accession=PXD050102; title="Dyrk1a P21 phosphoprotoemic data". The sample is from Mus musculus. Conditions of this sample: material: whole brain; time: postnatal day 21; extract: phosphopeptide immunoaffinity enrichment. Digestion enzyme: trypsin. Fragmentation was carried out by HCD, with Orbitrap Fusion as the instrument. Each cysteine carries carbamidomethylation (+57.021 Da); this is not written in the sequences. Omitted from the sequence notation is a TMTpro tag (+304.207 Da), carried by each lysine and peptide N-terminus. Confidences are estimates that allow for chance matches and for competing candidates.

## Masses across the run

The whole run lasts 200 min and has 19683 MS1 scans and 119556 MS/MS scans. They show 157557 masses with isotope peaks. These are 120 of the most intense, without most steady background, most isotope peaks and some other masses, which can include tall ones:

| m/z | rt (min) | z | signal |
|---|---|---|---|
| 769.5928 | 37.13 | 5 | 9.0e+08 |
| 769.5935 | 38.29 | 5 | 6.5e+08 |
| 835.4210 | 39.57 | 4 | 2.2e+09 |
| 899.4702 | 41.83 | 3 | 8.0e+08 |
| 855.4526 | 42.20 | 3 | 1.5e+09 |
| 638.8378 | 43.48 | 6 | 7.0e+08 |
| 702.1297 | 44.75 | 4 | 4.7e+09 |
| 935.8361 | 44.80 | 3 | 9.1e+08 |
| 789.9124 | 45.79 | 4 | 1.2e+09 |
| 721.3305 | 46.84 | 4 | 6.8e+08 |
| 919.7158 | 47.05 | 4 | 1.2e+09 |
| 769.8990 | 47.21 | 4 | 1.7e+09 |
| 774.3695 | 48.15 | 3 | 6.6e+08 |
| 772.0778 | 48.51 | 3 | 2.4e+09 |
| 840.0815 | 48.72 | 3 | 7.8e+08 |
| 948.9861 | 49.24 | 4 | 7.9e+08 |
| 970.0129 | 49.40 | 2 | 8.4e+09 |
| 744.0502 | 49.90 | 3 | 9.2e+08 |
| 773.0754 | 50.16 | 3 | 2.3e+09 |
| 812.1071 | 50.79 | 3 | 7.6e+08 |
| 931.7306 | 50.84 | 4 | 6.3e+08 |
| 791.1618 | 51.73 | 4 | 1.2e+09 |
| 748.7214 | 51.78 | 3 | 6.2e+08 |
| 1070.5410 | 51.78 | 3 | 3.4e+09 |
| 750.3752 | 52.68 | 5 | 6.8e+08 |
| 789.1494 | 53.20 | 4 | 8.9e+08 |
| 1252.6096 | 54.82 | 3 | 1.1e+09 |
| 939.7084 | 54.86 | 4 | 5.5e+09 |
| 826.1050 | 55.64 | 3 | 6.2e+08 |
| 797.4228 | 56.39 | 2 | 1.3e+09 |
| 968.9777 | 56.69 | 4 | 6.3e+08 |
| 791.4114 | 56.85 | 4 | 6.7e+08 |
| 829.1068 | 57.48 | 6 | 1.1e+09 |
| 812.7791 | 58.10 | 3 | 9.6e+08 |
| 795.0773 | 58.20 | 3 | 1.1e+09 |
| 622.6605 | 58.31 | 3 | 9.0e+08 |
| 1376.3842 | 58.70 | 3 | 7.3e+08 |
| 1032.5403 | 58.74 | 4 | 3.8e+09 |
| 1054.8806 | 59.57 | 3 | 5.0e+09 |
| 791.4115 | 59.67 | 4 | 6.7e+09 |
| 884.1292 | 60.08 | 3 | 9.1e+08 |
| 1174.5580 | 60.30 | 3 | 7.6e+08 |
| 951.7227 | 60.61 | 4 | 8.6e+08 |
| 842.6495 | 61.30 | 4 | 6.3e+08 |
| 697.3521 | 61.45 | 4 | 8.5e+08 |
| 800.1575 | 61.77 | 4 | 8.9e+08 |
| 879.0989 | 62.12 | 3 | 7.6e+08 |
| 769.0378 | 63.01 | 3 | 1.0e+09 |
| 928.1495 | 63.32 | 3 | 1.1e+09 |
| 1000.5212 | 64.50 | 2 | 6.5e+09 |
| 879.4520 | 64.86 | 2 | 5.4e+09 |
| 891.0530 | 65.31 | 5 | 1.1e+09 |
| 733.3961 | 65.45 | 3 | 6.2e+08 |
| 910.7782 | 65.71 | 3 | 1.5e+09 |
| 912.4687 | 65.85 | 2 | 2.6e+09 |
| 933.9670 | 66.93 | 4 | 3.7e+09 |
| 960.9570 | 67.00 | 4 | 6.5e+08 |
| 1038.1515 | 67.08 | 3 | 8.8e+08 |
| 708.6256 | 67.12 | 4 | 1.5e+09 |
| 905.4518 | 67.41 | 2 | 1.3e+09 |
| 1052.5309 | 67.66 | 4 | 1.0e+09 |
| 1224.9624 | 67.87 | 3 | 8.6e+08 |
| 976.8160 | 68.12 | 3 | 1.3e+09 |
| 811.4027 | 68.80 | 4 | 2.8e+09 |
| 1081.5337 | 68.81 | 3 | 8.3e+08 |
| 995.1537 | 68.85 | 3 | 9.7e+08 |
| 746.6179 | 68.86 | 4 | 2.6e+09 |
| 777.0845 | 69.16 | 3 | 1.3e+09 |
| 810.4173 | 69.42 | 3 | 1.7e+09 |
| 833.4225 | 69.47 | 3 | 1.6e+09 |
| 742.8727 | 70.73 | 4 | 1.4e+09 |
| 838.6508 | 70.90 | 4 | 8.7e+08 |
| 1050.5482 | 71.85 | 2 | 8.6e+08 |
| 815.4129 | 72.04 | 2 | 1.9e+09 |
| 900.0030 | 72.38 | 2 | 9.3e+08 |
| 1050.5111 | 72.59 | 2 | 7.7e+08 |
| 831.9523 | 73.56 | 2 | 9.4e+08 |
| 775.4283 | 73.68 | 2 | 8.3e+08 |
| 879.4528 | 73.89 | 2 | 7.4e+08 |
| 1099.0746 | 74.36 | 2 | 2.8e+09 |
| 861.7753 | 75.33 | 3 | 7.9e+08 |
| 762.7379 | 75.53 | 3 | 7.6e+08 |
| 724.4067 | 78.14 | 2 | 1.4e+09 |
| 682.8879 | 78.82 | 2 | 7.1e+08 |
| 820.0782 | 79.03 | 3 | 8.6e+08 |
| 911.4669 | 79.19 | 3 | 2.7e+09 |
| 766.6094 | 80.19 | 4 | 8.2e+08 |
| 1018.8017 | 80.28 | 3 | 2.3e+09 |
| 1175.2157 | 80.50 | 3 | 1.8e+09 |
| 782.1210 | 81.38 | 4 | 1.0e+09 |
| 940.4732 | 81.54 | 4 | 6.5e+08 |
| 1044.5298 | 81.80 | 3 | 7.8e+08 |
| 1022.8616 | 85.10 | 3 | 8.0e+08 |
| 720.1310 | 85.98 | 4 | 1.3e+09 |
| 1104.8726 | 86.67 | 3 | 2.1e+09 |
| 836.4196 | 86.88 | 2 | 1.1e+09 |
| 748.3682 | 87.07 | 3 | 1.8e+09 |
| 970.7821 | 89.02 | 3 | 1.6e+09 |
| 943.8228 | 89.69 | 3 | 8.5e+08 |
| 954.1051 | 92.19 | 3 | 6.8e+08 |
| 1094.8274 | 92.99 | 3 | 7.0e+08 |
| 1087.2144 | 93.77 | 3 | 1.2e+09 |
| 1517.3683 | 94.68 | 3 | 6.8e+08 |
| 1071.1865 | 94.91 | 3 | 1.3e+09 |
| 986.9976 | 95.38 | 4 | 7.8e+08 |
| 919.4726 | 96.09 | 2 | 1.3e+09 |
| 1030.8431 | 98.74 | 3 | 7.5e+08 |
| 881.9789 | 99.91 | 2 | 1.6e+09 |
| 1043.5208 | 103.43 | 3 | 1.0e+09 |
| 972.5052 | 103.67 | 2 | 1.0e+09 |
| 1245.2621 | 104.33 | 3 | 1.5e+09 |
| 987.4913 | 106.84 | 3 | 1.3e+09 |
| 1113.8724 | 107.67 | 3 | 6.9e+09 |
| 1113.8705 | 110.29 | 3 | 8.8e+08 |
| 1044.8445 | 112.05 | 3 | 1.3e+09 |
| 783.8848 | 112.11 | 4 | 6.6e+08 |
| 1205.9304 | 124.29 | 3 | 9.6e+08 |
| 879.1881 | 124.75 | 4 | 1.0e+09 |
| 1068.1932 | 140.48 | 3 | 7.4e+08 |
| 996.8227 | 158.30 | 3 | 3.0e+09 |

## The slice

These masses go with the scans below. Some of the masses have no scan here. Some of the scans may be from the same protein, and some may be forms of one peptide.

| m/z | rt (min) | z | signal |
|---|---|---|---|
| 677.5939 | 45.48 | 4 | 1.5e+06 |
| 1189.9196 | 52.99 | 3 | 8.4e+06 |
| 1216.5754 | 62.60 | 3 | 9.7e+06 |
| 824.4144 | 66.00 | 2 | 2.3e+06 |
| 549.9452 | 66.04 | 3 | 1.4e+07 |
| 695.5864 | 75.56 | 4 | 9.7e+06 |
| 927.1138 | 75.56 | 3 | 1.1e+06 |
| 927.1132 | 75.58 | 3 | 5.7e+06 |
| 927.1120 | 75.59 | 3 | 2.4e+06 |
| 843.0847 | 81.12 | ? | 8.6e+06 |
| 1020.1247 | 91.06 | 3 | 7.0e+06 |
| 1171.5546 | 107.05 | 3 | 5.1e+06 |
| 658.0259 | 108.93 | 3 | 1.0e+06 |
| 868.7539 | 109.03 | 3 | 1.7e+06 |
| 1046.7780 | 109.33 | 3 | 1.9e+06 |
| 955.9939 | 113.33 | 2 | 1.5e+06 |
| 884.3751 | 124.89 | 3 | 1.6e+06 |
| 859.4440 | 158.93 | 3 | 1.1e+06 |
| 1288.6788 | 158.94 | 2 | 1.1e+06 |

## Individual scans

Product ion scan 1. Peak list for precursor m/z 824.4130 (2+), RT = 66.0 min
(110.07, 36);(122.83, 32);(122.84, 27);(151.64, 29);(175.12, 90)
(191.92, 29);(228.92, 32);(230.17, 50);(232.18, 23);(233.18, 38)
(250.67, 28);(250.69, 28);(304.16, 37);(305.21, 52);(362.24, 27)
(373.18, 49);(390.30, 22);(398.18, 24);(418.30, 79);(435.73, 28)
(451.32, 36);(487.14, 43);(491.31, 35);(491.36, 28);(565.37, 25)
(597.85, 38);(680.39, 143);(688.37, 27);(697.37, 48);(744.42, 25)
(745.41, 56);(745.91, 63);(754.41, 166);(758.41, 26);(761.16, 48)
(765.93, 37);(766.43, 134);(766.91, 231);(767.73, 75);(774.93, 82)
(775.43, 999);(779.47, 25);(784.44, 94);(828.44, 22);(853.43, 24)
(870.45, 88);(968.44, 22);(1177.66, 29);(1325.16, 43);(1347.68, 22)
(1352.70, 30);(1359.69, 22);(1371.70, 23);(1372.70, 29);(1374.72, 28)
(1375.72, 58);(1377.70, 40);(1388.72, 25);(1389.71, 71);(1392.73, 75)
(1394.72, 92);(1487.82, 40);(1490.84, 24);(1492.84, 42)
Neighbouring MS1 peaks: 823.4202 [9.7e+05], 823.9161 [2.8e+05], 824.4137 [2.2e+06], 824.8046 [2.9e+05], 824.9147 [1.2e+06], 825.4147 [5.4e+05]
Identified fragments:
175.12 y1
304.16 y2
305.21 tag ion
373.18 y3-H3PO4
390.30 a1
418.30 b1
435.73 y8-H3PO4 2+
565.37 b2
680.39 b3
775.43 precursor-H3PO4 2+
779.47 b4
870.45 y8-H3PO4
968.44 y8
1177.66 b8
1375.72 b10-H3PO4
Best hit: LFDVGGQRS[+79.9663]ER
Chance of being right: 99%
Source protein: Guanine nucleotide-binding protein G(o) subunit alpha (Gnao1, P18872)

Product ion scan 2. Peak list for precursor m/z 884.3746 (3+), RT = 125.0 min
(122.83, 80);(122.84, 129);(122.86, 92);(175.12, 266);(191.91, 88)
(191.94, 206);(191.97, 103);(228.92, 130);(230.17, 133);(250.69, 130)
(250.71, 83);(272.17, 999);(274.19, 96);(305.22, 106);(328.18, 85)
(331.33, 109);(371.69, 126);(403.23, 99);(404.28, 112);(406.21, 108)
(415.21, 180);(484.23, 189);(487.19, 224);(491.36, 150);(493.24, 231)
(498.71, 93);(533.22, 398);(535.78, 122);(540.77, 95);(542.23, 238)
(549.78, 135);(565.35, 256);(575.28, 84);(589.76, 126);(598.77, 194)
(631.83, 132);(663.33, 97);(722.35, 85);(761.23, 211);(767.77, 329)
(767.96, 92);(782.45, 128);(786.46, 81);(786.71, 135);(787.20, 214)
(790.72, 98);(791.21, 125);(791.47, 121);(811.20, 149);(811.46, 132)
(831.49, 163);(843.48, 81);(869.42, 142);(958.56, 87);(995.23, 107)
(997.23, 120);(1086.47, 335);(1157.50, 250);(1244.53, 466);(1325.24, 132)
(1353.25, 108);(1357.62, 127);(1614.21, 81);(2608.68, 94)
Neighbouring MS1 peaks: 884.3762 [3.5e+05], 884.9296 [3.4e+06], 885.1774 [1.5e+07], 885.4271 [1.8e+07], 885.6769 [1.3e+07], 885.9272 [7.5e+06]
Identified fragments:
175.12 y1
274.19 y2
305.22 tag ion
328.18 b4-H3PO4 2+
371.69 b5-H3PO4 2+
403.23 y3
415.21 b6-H3PO4 2+
498.71 b7-H3PO4 2+
542.23 b8-H3PO4 2+
575.28 y5
598.77 b9-H3PO4 2+
722.35 y6
869.42 y7
1086.47 y9
1157.50 y10
1244.53 y11
1357.62 y12
Best hit: S[+79.9663]HSGSSS[+79.9663]SLLSAGCFFGDEVR
Chance of being right: 55%
Alternative assignments: SHS[+79.9663]GSSS[+79.9663]SLLSAGCFFGDEVR (prob. 25%)
Too few site-determining ions to place the modification firmly.
Source protein: Tectonin beta-propeller repeat-containing protein 1 (Tecpr1, Q80VP0), if the peptide is right

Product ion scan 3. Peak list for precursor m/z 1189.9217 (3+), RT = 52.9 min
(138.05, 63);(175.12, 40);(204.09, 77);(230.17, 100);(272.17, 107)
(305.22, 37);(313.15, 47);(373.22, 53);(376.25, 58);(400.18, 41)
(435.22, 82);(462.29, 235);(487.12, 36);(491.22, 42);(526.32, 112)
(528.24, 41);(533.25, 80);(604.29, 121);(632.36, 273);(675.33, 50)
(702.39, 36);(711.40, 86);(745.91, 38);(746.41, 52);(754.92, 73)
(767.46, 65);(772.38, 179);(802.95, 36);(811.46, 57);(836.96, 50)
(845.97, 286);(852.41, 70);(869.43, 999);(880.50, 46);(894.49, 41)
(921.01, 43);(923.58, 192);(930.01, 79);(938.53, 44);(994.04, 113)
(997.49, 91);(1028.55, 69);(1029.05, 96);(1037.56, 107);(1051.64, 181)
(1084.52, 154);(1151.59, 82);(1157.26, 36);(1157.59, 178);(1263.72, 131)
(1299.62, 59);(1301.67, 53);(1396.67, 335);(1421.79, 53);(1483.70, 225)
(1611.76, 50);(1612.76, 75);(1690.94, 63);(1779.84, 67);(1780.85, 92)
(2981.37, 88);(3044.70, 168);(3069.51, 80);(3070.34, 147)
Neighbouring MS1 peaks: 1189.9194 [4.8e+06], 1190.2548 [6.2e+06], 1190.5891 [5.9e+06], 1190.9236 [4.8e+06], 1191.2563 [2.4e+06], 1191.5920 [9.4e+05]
Identified fragments:
175.12 y1
272.17 y2
305.22 tag ion
313.15 QSP internal
373.22 y3
376.25 b1
400.18 QSPS internal
435.22 y8 2+
462.29 b3 2+
526.32 b4 2+
528.24 PSQSQ internal
533.25 y4
604.29 y5
632.36 b6 2+
675.33 y6
702.39 b8-H2O 2+
711.40 b8 2+
745.91 b9-H2O 2+
746.41 b9-H2O 2+ iso1
754.92 b9 2+
772.38 y7
811.46 b10 2+
845.97 b11-H3PO4 2+
852.41 y8-NH3
869.43 y8
894.49 b12-H3PO4 2+
923.58 b3
930.01 b13-H3PO4 2+
994.04 b14-H3PO4 2+
997.49 y9
1037.56 b15-H3PO4 2+
1051.64 b4
1084.52 y10
1157.26 precursor-H3PO4 3+
1263.72 b6
1299.62 y12
1396.67 y13
1421.79 b8
1483.70 y14
1611.76 y15
1612.76 y15 iso1
1690.94 b11-H3PO4
1779.84 y17
1780.85 y17 iso1
Best hit: AKDQPDGTSLS[+79.9663]PAQSPSQSQPPAACTPR
Chance of being right: 98%
Source protein: Myosin phosphatase Rho-interacting protein (Mprip, P97434)

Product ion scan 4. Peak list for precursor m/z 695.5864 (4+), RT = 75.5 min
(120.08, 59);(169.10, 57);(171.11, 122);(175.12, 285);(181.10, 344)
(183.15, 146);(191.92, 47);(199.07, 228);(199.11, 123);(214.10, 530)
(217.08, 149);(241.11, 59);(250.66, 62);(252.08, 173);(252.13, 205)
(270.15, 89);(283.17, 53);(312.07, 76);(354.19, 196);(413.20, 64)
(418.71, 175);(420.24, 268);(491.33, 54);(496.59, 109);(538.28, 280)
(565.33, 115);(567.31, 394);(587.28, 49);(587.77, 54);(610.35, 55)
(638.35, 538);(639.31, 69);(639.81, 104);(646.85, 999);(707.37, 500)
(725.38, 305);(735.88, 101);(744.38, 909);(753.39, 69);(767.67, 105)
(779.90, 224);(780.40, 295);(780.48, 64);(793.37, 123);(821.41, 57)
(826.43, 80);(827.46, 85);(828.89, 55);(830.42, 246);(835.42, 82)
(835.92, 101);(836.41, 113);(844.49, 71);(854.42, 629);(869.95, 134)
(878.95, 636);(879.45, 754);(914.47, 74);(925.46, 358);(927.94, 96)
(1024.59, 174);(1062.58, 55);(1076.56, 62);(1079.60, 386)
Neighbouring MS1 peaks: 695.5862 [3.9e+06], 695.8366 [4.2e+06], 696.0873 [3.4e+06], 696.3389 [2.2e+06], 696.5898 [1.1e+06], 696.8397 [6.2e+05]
Identified fragments:
120.08 imm(F)
169.10 AP internal
171.11 PT-CO internal
175.12 y1
181.10 PT-H2O internal
199.07 SE-H2O internal
199.11 PT internal
217.08 SE internal
252.13 APT-H2O internal
270.15 APT internal
283.17 y4 2+
413.20 PLSD internal
420.24 b1
538.28 y9-H3PO4 2+
565.33 y4
567.31 b2
587.28 y9 2+
587.77 y9 2+ iso1
610.35 a3
638.35 b3
707.37 b4-H2O
725.38 b4
744.38 y13-H3PO4 2+
779.90 y14-H3PO4 2+
780.40 y14-H3PO4 2+ iso1
793.37 y13 2+
826.43 a5
828.89 y14 2+
830.42 y15-H3PO4 2+
836.41 b5-H2O
844.49 y7-H3PO4
854.42 b5
878.95 y16-H3PO4 2+
879.45 y16-H3PO4 2+ iso1
914.47 y17-H3PO4 2+
925.46 b6
927.94 y16 2+
Best hit: DFASEAPTAPLSDACPLS[+79.9663]PHRR
Chance of being right: 99%
Source protein: Myosin phosphatase Rho-interacting protein (Mprip, P97434)

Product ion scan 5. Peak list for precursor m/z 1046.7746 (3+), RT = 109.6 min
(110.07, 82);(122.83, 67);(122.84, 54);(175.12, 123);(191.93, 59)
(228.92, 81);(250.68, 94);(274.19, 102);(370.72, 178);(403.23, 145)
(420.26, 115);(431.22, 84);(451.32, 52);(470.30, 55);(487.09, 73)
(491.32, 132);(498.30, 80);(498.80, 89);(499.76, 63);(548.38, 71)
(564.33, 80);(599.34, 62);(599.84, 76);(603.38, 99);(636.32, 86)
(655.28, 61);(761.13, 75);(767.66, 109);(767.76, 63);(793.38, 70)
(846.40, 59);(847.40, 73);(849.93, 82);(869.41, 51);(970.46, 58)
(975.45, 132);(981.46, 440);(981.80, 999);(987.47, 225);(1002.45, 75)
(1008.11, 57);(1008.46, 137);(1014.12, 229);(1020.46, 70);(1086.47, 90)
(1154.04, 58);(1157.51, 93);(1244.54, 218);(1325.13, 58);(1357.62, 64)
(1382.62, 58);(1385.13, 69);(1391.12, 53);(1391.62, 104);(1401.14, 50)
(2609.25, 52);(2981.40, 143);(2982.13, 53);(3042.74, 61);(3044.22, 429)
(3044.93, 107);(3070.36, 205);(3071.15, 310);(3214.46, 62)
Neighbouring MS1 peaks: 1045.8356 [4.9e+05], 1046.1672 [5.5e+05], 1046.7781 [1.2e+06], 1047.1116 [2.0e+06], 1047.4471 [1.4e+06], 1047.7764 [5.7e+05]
Identified fragments:
110.07 imm(H)
175.12 y1
274.19 y2
403.23 y3
431.22 b5-H3PO4 2+
499.76 b6-H3PO4 2+
636.32 b3
655.28 b9-H3PO4 2+
869.41 y7
1014.12 precursor-H3PO4 3+
1086.47 y9
1157.51 y10
1244.54 y11
1357.62 y12
Best hit: ESDRS[+79.9663]HSGS[+79.9663]SSSLLSAGCFFGDEVR
Chance of being right: 50%
Alternative assignments: ESDRS[+79.9663]HS[+79.9663]GSSSSLLSAGCFFGDEVR (prob. 40%)
Too few site-determining ions to place the modification firmly.
Source protein: Tectonin beta-propeller repeat-containing protein 1 (Tecpr1, Q80VP0)

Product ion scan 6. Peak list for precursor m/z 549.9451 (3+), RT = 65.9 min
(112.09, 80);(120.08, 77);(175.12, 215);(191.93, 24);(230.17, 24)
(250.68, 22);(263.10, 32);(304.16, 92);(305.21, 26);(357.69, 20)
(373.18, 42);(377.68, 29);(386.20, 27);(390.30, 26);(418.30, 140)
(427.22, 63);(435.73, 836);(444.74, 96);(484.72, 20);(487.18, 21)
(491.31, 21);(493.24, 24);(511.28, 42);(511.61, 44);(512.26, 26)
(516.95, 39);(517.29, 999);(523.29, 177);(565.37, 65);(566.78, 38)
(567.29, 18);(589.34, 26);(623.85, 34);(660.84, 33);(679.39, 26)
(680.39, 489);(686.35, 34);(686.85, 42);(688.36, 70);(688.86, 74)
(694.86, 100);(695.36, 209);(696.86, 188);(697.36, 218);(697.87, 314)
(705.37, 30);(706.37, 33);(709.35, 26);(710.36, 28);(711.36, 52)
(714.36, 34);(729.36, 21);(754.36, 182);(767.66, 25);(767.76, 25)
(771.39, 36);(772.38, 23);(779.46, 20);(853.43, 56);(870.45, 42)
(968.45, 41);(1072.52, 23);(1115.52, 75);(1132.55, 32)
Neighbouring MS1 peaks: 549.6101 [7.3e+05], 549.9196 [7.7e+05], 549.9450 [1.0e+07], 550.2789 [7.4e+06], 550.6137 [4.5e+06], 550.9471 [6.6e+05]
Same neutral mass as scan 1, in a different charge state and at about the same time. The peaks in common include scan 1's b1, b2, b3, b4, y1 and y2.
Identified fragments:
112.09 imm(R-NH3)
120.08 imm(F)
175.12 y1
263.10 FD internal
304.16 y2
305.21 tag ion
357.69 y6-H3PO4 2+
373.18 y3-H3PO4
386.20 y7-H3PO4 2+
390.30 a1
418.30 b1
435.73 y8-H3PO4 2+
484.72 y8 2+
493.24 y9-H3PO4 2+
517.29 precursor-H3PO4 3+
565.37 b2
566.78 y10-H3PO4 2+
589.34 b8 2+
623.85 b9-H3PO4 2+
680.39 b3
688.36 b10-H3PO4 2+
688.86 b10-H3PO4 2+ iso1
771.39 y7-H3PO4
779.46 b4
870.45 y8-H3PO4
1132.55 y10-H3PO4
Best hit: LFDVGGQRS[+79.9663]ER
Chance of being right: 99%
Source protein: Guanine nucleotide-binding protein G(o) subunit alpha (Gnao1, P18872)

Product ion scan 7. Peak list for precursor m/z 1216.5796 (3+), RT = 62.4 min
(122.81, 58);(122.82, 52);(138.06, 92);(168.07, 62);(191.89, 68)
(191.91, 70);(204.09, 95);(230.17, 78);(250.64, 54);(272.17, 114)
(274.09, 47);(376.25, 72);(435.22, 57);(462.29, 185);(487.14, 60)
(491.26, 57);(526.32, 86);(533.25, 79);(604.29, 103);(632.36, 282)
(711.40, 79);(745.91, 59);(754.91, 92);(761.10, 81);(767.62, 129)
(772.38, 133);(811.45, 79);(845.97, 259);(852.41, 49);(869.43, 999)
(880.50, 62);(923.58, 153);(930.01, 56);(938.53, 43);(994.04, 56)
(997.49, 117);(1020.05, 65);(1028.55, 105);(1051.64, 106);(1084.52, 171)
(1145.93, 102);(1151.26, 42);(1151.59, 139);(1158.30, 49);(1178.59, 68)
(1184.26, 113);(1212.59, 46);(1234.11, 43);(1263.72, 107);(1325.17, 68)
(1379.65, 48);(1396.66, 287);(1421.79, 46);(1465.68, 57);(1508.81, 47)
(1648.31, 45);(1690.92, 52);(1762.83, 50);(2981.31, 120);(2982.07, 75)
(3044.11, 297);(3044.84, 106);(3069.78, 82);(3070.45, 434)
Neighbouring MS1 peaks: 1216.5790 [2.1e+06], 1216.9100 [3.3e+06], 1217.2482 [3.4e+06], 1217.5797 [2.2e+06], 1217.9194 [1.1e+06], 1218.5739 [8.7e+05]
Relative to scan 3, this peptide measures about 79.97 Da heavier. Shared peaks include that scan's y4, y5, y7, y8, y8 2+, y9, y10 and y13.
Identified fragments:
272.17 y2
376.25 b1
435.22 y8 2+
462.29 b3 2+
526.32 b4 2+
533.25 y4
604.29 y5
632.36 b6 2+
711.40 b8 2+
745.91 b9-H2O 2+
754.91 b9 2+
772.38 y7
811.45 b10 2+
845.97 b11-H3PO4 2+
852.41 y8-NH3
869.43 y8
923.58 b3
930.01 b13-H3PO4 2+
994.04 b14-H3PO4 2+
997.49 y9
1051.64 b4
1084.52 y10
1212.59 y11
1263.72 b6
1396.66 y13
1421.79 b8
1465.68 y14-H3PO4
1508.81 b9
1690.92 b11-H3PO4
Best hit: AKDQPDGTSLS[+79.9663]PAQS[+79.9663]PSQSQPPAACTPR
Chance of being right: 98%
Source protein: Myosin phosphatase Rho-interacting protein (Mprip, P97434)

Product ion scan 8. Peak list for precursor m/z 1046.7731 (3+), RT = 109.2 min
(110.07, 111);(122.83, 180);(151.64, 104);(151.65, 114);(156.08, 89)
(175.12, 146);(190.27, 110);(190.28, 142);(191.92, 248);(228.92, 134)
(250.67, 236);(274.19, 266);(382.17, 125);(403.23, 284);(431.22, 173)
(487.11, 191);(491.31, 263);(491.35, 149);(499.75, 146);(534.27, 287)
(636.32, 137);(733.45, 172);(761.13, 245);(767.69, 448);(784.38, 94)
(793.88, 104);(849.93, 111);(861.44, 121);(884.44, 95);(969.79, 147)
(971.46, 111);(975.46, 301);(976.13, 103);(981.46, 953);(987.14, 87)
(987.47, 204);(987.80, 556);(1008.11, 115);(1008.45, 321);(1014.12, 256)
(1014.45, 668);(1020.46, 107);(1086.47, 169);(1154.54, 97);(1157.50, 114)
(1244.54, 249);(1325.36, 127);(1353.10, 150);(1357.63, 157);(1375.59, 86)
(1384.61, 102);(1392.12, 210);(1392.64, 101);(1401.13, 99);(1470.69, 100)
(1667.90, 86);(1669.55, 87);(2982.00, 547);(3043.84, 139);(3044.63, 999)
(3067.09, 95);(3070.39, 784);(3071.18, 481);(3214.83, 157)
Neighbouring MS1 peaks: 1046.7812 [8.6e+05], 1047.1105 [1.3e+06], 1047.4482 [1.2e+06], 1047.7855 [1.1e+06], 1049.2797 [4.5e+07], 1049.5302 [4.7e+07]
Identified fragments:
110.07 imm(H)
175.12 y1
274.19 y2
403.23 y3
431.22 b5-H3PO4 2+
499.75 b6-H3PO4 2+
636.32 b3
861.44 b5-H3PO4
1014.12 precursor-H3PO4 3+
1014.45 precursor-H3PO4 3+ iso1
1086.47 y9
1157.50 y10
1244.54 y11
1357.63 y12
Best hit: ESDRS[+79.9663]HS[+79.9663]GSSSSLLSAGCFFGDEVR
Chance of being right: 20%
Alternative assignments: ESDRS[+79.9663]HSGSSSS[+79.9663]LLSAGCFFGDEVR (prob. 20%); ESDRS[+79.9663]HSGS[+79.9663]SSSLLSAGCFFGDEVR (prob. 20%); ESDRS[+79.9663]HSGSS[+79.9663]SSLLSAGCFFGDEVR (prob. 15%)
Too few site-determining ions to place the modification firmly.
Source protein: Tectonin beta-propeller repeat-containing protein 1 (Tecpr1, Q80VP0), if the peptide is right

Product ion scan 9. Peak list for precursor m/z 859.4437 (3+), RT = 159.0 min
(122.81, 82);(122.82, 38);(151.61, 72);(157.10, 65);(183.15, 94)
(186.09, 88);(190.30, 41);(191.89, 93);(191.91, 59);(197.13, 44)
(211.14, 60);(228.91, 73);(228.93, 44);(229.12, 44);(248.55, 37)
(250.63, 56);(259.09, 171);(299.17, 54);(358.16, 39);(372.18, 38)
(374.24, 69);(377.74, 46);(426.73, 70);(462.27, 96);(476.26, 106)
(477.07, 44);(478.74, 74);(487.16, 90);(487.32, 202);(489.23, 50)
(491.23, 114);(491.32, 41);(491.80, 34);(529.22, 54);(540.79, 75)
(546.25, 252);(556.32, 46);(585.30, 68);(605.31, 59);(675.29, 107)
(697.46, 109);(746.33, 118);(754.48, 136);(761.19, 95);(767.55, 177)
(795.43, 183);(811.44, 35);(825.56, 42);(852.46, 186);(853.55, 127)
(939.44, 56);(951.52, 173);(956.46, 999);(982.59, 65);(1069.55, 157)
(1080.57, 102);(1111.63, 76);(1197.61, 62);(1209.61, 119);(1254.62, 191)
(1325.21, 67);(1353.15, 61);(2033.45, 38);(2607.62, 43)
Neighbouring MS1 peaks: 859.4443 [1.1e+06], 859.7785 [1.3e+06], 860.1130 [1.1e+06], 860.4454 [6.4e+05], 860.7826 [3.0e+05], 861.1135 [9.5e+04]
Identified fragments:
157.10 GV internal
183.15 LP-CO internal
186.09 GQ internal
211.14 LP internal
229.12 VE internal
259.09 EE internal
299.17 LGQ internal
358.16 VEE internal
372.18 EEL internal
478.74 y9 2+
487.32 b2-H3PO4
489.23 y4
529.22 y5-NH3
546.25 y5
585.30 b2
675.29 y6
697.46 b4-H3PO4
746.33 y7
754.48 b5-H3PO4
795.43 b4
852.46 b5
853.55 b6-H3PO4
939.44 y9-NH3
951.52 b6
956.46 y9
982.59 b7-H3PO4
1069.55 y10
1080.57 b7
1111.63 b8-H3PO4
1197.61 y11
1209.61 b8
1254.62 y12
Best hit: S[+79.9663]LPLGVEELGQLPLAEGPCGR
Chance of being right: 99%
Source protein: Regulator of G-protein signaling 14 (Rgs14, P97492)

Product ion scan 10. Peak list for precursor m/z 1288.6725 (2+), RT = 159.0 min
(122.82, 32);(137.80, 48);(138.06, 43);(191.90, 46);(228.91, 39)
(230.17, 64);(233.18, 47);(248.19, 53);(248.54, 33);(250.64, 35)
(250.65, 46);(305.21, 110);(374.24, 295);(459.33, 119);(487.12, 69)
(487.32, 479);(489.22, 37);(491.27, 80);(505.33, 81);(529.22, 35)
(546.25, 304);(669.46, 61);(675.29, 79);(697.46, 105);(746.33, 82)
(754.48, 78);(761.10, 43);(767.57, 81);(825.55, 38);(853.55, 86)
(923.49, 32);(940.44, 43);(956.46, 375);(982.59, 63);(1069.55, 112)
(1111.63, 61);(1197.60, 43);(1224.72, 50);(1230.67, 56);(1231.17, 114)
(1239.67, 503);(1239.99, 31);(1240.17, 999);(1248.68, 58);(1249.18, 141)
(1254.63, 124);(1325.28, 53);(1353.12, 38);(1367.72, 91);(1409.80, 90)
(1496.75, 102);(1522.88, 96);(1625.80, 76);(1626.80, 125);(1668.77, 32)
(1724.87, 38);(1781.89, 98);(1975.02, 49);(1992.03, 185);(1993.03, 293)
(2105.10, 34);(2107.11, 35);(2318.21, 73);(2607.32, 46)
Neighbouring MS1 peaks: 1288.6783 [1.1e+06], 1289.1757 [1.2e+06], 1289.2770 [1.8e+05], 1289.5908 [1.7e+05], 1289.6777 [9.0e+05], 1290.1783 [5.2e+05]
Same neutral mass as scan 9, at another charge and at about the same time. The peaks in common include scan 9's y4, y5, y6, y7, y9, y10, y11 and y12.
Identified fragments:
305.21 tag ion
487.32 b2-H3PO4
489.22 y4
529.22 y5-NH3
546.25 y5
675.29 y6
697.46 b4-H3PO4
746.33 y7
754.48 b5-H3PO4
853.55 b6-H3PO4
956.46 y9
982.59 b7-H3PO4
1069.55 y10
1111.63 b8-H3PO4
1197.60 y11
1224.72 b9-H3PO4
1239.67 precursor-H3PO4 2+
1240.17 precursor-H3PO4 2+ iso1
1254.63 y12
1367.72 y13
1409.80 b11-H3PO4
1496.75 y14
1522.88 b12-H3PO4
1625.80 y15
1626.80 y15 iso1
1724.87 y16
1781.89 y17
1975.02 y19-NH3
1992.03 y19
1993.03 y19 iso1
2105.10 y20
Best hit: S[+79.9663]LPLGVEELGQLPLAEGPCGR
Chance of being right: 99%
Source protein: Regulator of G-protein signaling 14 (Rgs14, P97492)

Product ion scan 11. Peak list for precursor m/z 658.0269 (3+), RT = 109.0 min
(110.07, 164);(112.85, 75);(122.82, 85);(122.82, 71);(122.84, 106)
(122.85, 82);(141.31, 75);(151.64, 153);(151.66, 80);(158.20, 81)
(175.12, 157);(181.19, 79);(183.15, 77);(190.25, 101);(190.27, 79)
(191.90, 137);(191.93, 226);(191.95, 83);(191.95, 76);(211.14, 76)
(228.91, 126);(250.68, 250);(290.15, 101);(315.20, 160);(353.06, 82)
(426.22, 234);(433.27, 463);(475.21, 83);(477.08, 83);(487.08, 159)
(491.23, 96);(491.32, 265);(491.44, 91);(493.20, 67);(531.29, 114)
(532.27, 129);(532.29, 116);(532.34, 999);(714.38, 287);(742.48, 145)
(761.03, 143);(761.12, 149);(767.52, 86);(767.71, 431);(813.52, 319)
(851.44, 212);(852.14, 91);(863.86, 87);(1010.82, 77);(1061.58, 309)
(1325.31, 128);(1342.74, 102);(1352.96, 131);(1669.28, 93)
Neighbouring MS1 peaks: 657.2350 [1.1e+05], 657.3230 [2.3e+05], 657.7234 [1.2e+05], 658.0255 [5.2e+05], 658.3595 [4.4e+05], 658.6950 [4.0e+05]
Identified fragments:
110.07 imm(H)
175.12 y1
183.15 PI-CO internal
211.14 PI internal
290.15 y2
426.22 y7-H3PO4 2+
433.27 b1
475.21 y7 2+
531.29 y9-H3PO4 2+
532.27 y4
532.34 b2
714.38 y6-H3PO4
742.48 b4
813.52 b5
851.44 y7-H3PO4
1061.58 y9-H3PO4
1342.74 y12-H3PO4
Best hit: QVPIAPLHLS[+79.9663]LEDR
Chance of being right: 99%
Source protein: Myosin phosphatase Rho-interacting protein (Mprip, P97434)

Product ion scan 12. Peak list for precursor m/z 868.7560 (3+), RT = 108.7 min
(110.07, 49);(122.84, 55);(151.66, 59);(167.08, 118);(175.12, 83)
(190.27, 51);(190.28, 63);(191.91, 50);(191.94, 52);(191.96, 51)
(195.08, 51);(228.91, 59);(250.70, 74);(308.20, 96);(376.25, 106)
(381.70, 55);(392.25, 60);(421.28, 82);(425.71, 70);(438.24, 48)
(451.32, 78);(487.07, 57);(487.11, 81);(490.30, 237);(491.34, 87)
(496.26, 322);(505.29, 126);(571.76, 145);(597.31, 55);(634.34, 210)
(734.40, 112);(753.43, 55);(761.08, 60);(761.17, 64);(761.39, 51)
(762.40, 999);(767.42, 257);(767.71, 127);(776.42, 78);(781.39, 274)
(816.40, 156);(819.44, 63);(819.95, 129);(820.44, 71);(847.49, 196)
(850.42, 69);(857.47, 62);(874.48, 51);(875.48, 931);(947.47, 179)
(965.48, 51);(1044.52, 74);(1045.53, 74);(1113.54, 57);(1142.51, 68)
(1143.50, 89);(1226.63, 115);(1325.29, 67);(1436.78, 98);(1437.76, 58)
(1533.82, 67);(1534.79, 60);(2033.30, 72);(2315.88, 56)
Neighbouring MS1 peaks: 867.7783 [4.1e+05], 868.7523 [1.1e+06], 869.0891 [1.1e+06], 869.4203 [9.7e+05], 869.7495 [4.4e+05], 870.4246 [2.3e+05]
Identified fragments:
110.07 imm(H)
175.12 y1
308.20 LPP internal
376.25 b1
421.28 LPPL internal
425.71 y8-H3PO4 2+
496.26 y4
505.29 b2
571.76 y10 2+
597.31 y5
634.34 b3
734.40 a4
762.40 b4
781.39 y7
816.40 y15-H3PO4 2+
847.49 a5
850.42 y8-H3PO4
857.47 b5-H2O
875.48 b5
947.47 y9-H3PO4
1044.52 y10-H3PO4
1045.53 y10-H3PO4 iso1
1142.51 y10
1143.50 y10 iso1
Best hit: AEEQLPPLLS[+79.9663]PPS[+79.9663]PSTPHSR
Chance of being right: 99%
Source protein: Myosin phosphatase Rho-interacting protein (Mprip, P97434)

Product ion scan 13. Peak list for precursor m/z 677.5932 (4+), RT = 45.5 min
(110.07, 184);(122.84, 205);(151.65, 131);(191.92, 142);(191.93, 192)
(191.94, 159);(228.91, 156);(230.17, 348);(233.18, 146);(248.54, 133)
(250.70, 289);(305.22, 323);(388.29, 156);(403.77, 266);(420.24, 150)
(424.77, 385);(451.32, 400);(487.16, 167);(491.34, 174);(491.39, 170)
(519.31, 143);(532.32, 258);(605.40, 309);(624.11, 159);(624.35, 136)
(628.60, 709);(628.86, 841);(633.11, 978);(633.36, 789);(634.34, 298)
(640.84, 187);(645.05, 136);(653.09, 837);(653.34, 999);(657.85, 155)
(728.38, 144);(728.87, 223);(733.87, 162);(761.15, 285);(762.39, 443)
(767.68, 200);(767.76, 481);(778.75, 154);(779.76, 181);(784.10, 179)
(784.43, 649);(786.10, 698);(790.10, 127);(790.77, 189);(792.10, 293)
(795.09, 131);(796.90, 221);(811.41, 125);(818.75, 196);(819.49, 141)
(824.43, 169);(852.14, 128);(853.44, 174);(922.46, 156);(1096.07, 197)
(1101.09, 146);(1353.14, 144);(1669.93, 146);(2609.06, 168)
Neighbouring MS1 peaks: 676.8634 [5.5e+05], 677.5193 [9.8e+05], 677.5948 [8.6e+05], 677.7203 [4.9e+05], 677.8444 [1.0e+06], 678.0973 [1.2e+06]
Identified fragments:
305.22 tag ion
403.77 b2-H3PO4 2+
424.77 y5 2+
451.32 y1
605.40 y3
640.84 y9 2+
653.09 precursor-H3PO4 4+
653.34 precursor-H3PO4 4+ iso1
733.87 y11 2+
796.90 y13-H3PO4 2+
853.44 y14-H3PO4 2+
Best hit: KS[+79.9663]LGS[+79.9663]GESESESRPGK
Chance of being right: 85%
Source protein: Regulator of G-protein signaling 14 (Rgs14, P97492)

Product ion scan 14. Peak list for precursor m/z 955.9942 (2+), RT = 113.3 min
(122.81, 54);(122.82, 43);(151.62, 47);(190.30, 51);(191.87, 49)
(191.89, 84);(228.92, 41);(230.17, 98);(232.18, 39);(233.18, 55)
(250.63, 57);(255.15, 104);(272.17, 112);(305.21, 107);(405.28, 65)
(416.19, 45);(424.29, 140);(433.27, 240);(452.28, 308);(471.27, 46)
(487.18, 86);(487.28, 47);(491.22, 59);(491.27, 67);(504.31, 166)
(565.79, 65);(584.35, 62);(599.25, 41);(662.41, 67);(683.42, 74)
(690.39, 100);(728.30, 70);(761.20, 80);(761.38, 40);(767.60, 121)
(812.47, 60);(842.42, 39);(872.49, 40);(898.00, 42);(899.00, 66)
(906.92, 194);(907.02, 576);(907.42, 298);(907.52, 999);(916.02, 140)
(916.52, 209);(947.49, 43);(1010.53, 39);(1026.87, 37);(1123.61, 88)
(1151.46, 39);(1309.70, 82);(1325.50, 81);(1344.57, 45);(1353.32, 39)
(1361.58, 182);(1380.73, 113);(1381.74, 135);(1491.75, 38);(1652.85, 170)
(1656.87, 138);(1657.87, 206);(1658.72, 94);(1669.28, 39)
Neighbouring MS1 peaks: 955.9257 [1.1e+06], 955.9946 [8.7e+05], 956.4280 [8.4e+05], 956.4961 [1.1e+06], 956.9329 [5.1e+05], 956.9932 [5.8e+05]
Identified fragments:
255.15 y2-NH3
272.17 y2
305.21 tag ion
405.28 a1
433.27 b1
471.27 y4
504.31 b2
584.35 y5
683.42 y6
690.39 b3
812.47 y7
872.49 b5-H3PO4
947.49 precursor-NH3 2+
1010.53 y9-H3PO4
1123.61 y10-H3PO4
1309.70 y11-H3PO4
1380.73 y12-H3PO4
1381.74 y12-H3PO4 iso1
Best hit: QAWLS[+79.9663]EEVLAQPR
Chance of being right: 99%
Source protein: Regulator of G-protein signaling 14 (Rgs14, P97492)

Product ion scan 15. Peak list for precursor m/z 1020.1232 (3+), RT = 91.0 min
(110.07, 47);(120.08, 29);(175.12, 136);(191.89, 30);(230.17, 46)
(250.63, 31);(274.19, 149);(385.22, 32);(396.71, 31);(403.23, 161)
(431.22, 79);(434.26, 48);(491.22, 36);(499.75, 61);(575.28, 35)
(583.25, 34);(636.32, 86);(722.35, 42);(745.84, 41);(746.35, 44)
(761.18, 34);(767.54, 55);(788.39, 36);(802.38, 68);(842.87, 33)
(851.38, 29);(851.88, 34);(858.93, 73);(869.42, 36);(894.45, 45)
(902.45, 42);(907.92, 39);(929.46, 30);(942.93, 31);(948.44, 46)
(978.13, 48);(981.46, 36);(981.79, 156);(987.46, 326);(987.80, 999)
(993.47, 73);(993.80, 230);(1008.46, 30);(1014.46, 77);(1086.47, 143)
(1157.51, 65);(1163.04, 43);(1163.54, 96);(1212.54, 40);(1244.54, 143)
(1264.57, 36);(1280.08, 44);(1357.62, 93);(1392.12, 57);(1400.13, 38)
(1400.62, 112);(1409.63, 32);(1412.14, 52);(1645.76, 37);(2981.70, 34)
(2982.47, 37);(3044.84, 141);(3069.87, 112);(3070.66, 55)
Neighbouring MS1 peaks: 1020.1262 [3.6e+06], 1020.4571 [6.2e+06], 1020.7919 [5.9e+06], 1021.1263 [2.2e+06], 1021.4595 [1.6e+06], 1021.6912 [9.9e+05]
Identified fragments:
110.07 imm(H)
120.08 imm(F)
175.12 y1
274.19 y2
385.22 y3-H2O
396.71 b4 2+
403.23 y3
431.22 b5-H3PO4 2+
434.26 b1
499.75 b6-H3PO4 2+
575.28 y5
583.25 b7-H2O 2+
636.32 b3
722.35 y6
745.84 b12-H3PO4 2+
746.35 b12-H3PO4 2+ iso1
802.38 b13-H3PO4 2+
858.93 b14-H3PO4 2+
869.42 y7
902.45 b15-H3PO4 2+
907.92 b14 2+
987.46 precursor-H3PO4 3+
987.80 precursor-H3PO4 3+ iso1
1014.46 precursor-NH3 3+
1086.47 y9
1157.51 y10
1163.04 y22-H3PO4 2+
1163.54 y22-H3PO4 2+ iso1
1244.54 y11
1357.62 y12
Best hit: ESDRS[+79.9663]HSGSSSSLLSAGCFFGDEVR
Chance of being right: 95%
Source protein: Tectonin beta-propeller repeat-containing protein 1 (Tecpr1, Q80VP0)

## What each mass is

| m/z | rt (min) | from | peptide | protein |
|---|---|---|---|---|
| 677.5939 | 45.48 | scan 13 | KS[+79.9663]LGS[+79.9663]GESESESRPGK | Rgs14 |
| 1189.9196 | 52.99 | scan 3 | AKDQPDGTSLS[+79.9663]PAQSPSQSQPPAACTPR | Mprip |
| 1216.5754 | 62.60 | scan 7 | AKDQPDGTSLS[+79.9663]PAQS[+79.9663]PSQSQPPAACTPR | Mprip |
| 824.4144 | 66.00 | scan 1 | LFDVGGQRS[+79.9663]ER | Gnao1 |
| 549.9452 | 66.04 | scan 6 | LFDVGGQRS[+79.9663]ER | Gnao1 |
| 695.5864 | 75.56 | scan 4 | DFASEAPTAPLSDACPLS[+79.9663]PHRR | Mprip |
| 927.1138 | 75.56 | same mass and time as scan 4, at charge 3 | DFASEAPTAPLSDACPLS[+79.9663]PHRR | Mprip |
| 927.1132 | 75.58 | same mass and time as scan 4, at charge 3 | DFASEAPTAPLSDACPLS[+79.9663]PHRR | Mprip |
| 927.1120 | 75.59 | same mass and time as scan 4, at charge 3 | DFASEAPTAPLSDACPLS[+79.9663]PHRR | Mprip |
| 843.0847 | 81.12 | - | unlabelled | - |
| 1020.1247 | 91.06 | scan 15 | ESDRS[+79.9663]HSGSSSSLLSAGCFFGDEVR | Tecpr1 |
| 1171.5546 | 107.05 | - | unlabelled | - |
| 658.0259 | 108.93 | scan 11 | QVPIAPLHLS[+79.9663]LEDR | Mprip |
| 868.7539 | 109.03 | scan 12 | AEEQLPPLLS[+79.9663]PPS[+79.9663]PSTPHSR | Mprip |
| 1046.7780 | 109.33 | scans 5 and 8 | ESDRS[+79.9663]HSGS[+79.9663]SSSLLSAGCFFGDEVR (site uncertain) | Tecpr1 |
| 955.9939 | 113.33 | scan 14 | QAWLS[+79.9663]EEVLAQPR | Rgs14 |
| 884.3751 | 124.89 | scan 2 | S[+79.9663]HSGSSS[+79.9663]SLLSAGCFFGDEVR (uncertain) | Tecpr1, if the peptide is right |
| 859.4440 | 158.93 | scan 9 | S[+79.9663]LPLGVEELGQLPLAEGPCGR | Rgs14 |
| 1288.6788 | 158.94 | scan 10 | S[+79.9663]LPLGVEELGQLPLAEGPCGR | Rgs14 |

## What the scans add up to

- Scans 3, 4, 7, 11 and 12: 4 peptides of Myosin phosphatase Rho-interacting protein (Mprip, P97434). These scans cover residues 211-238, 280-299, 347-368 and 652-665 of its 1024 residues.
- Scans 9, 10, 13 and 14: 3 peptides of Regulator of G-protein signaling 14 (Rgs14, P97492). These scans cover residues 139-151, 218-238 and 288-303 of its 547 residues.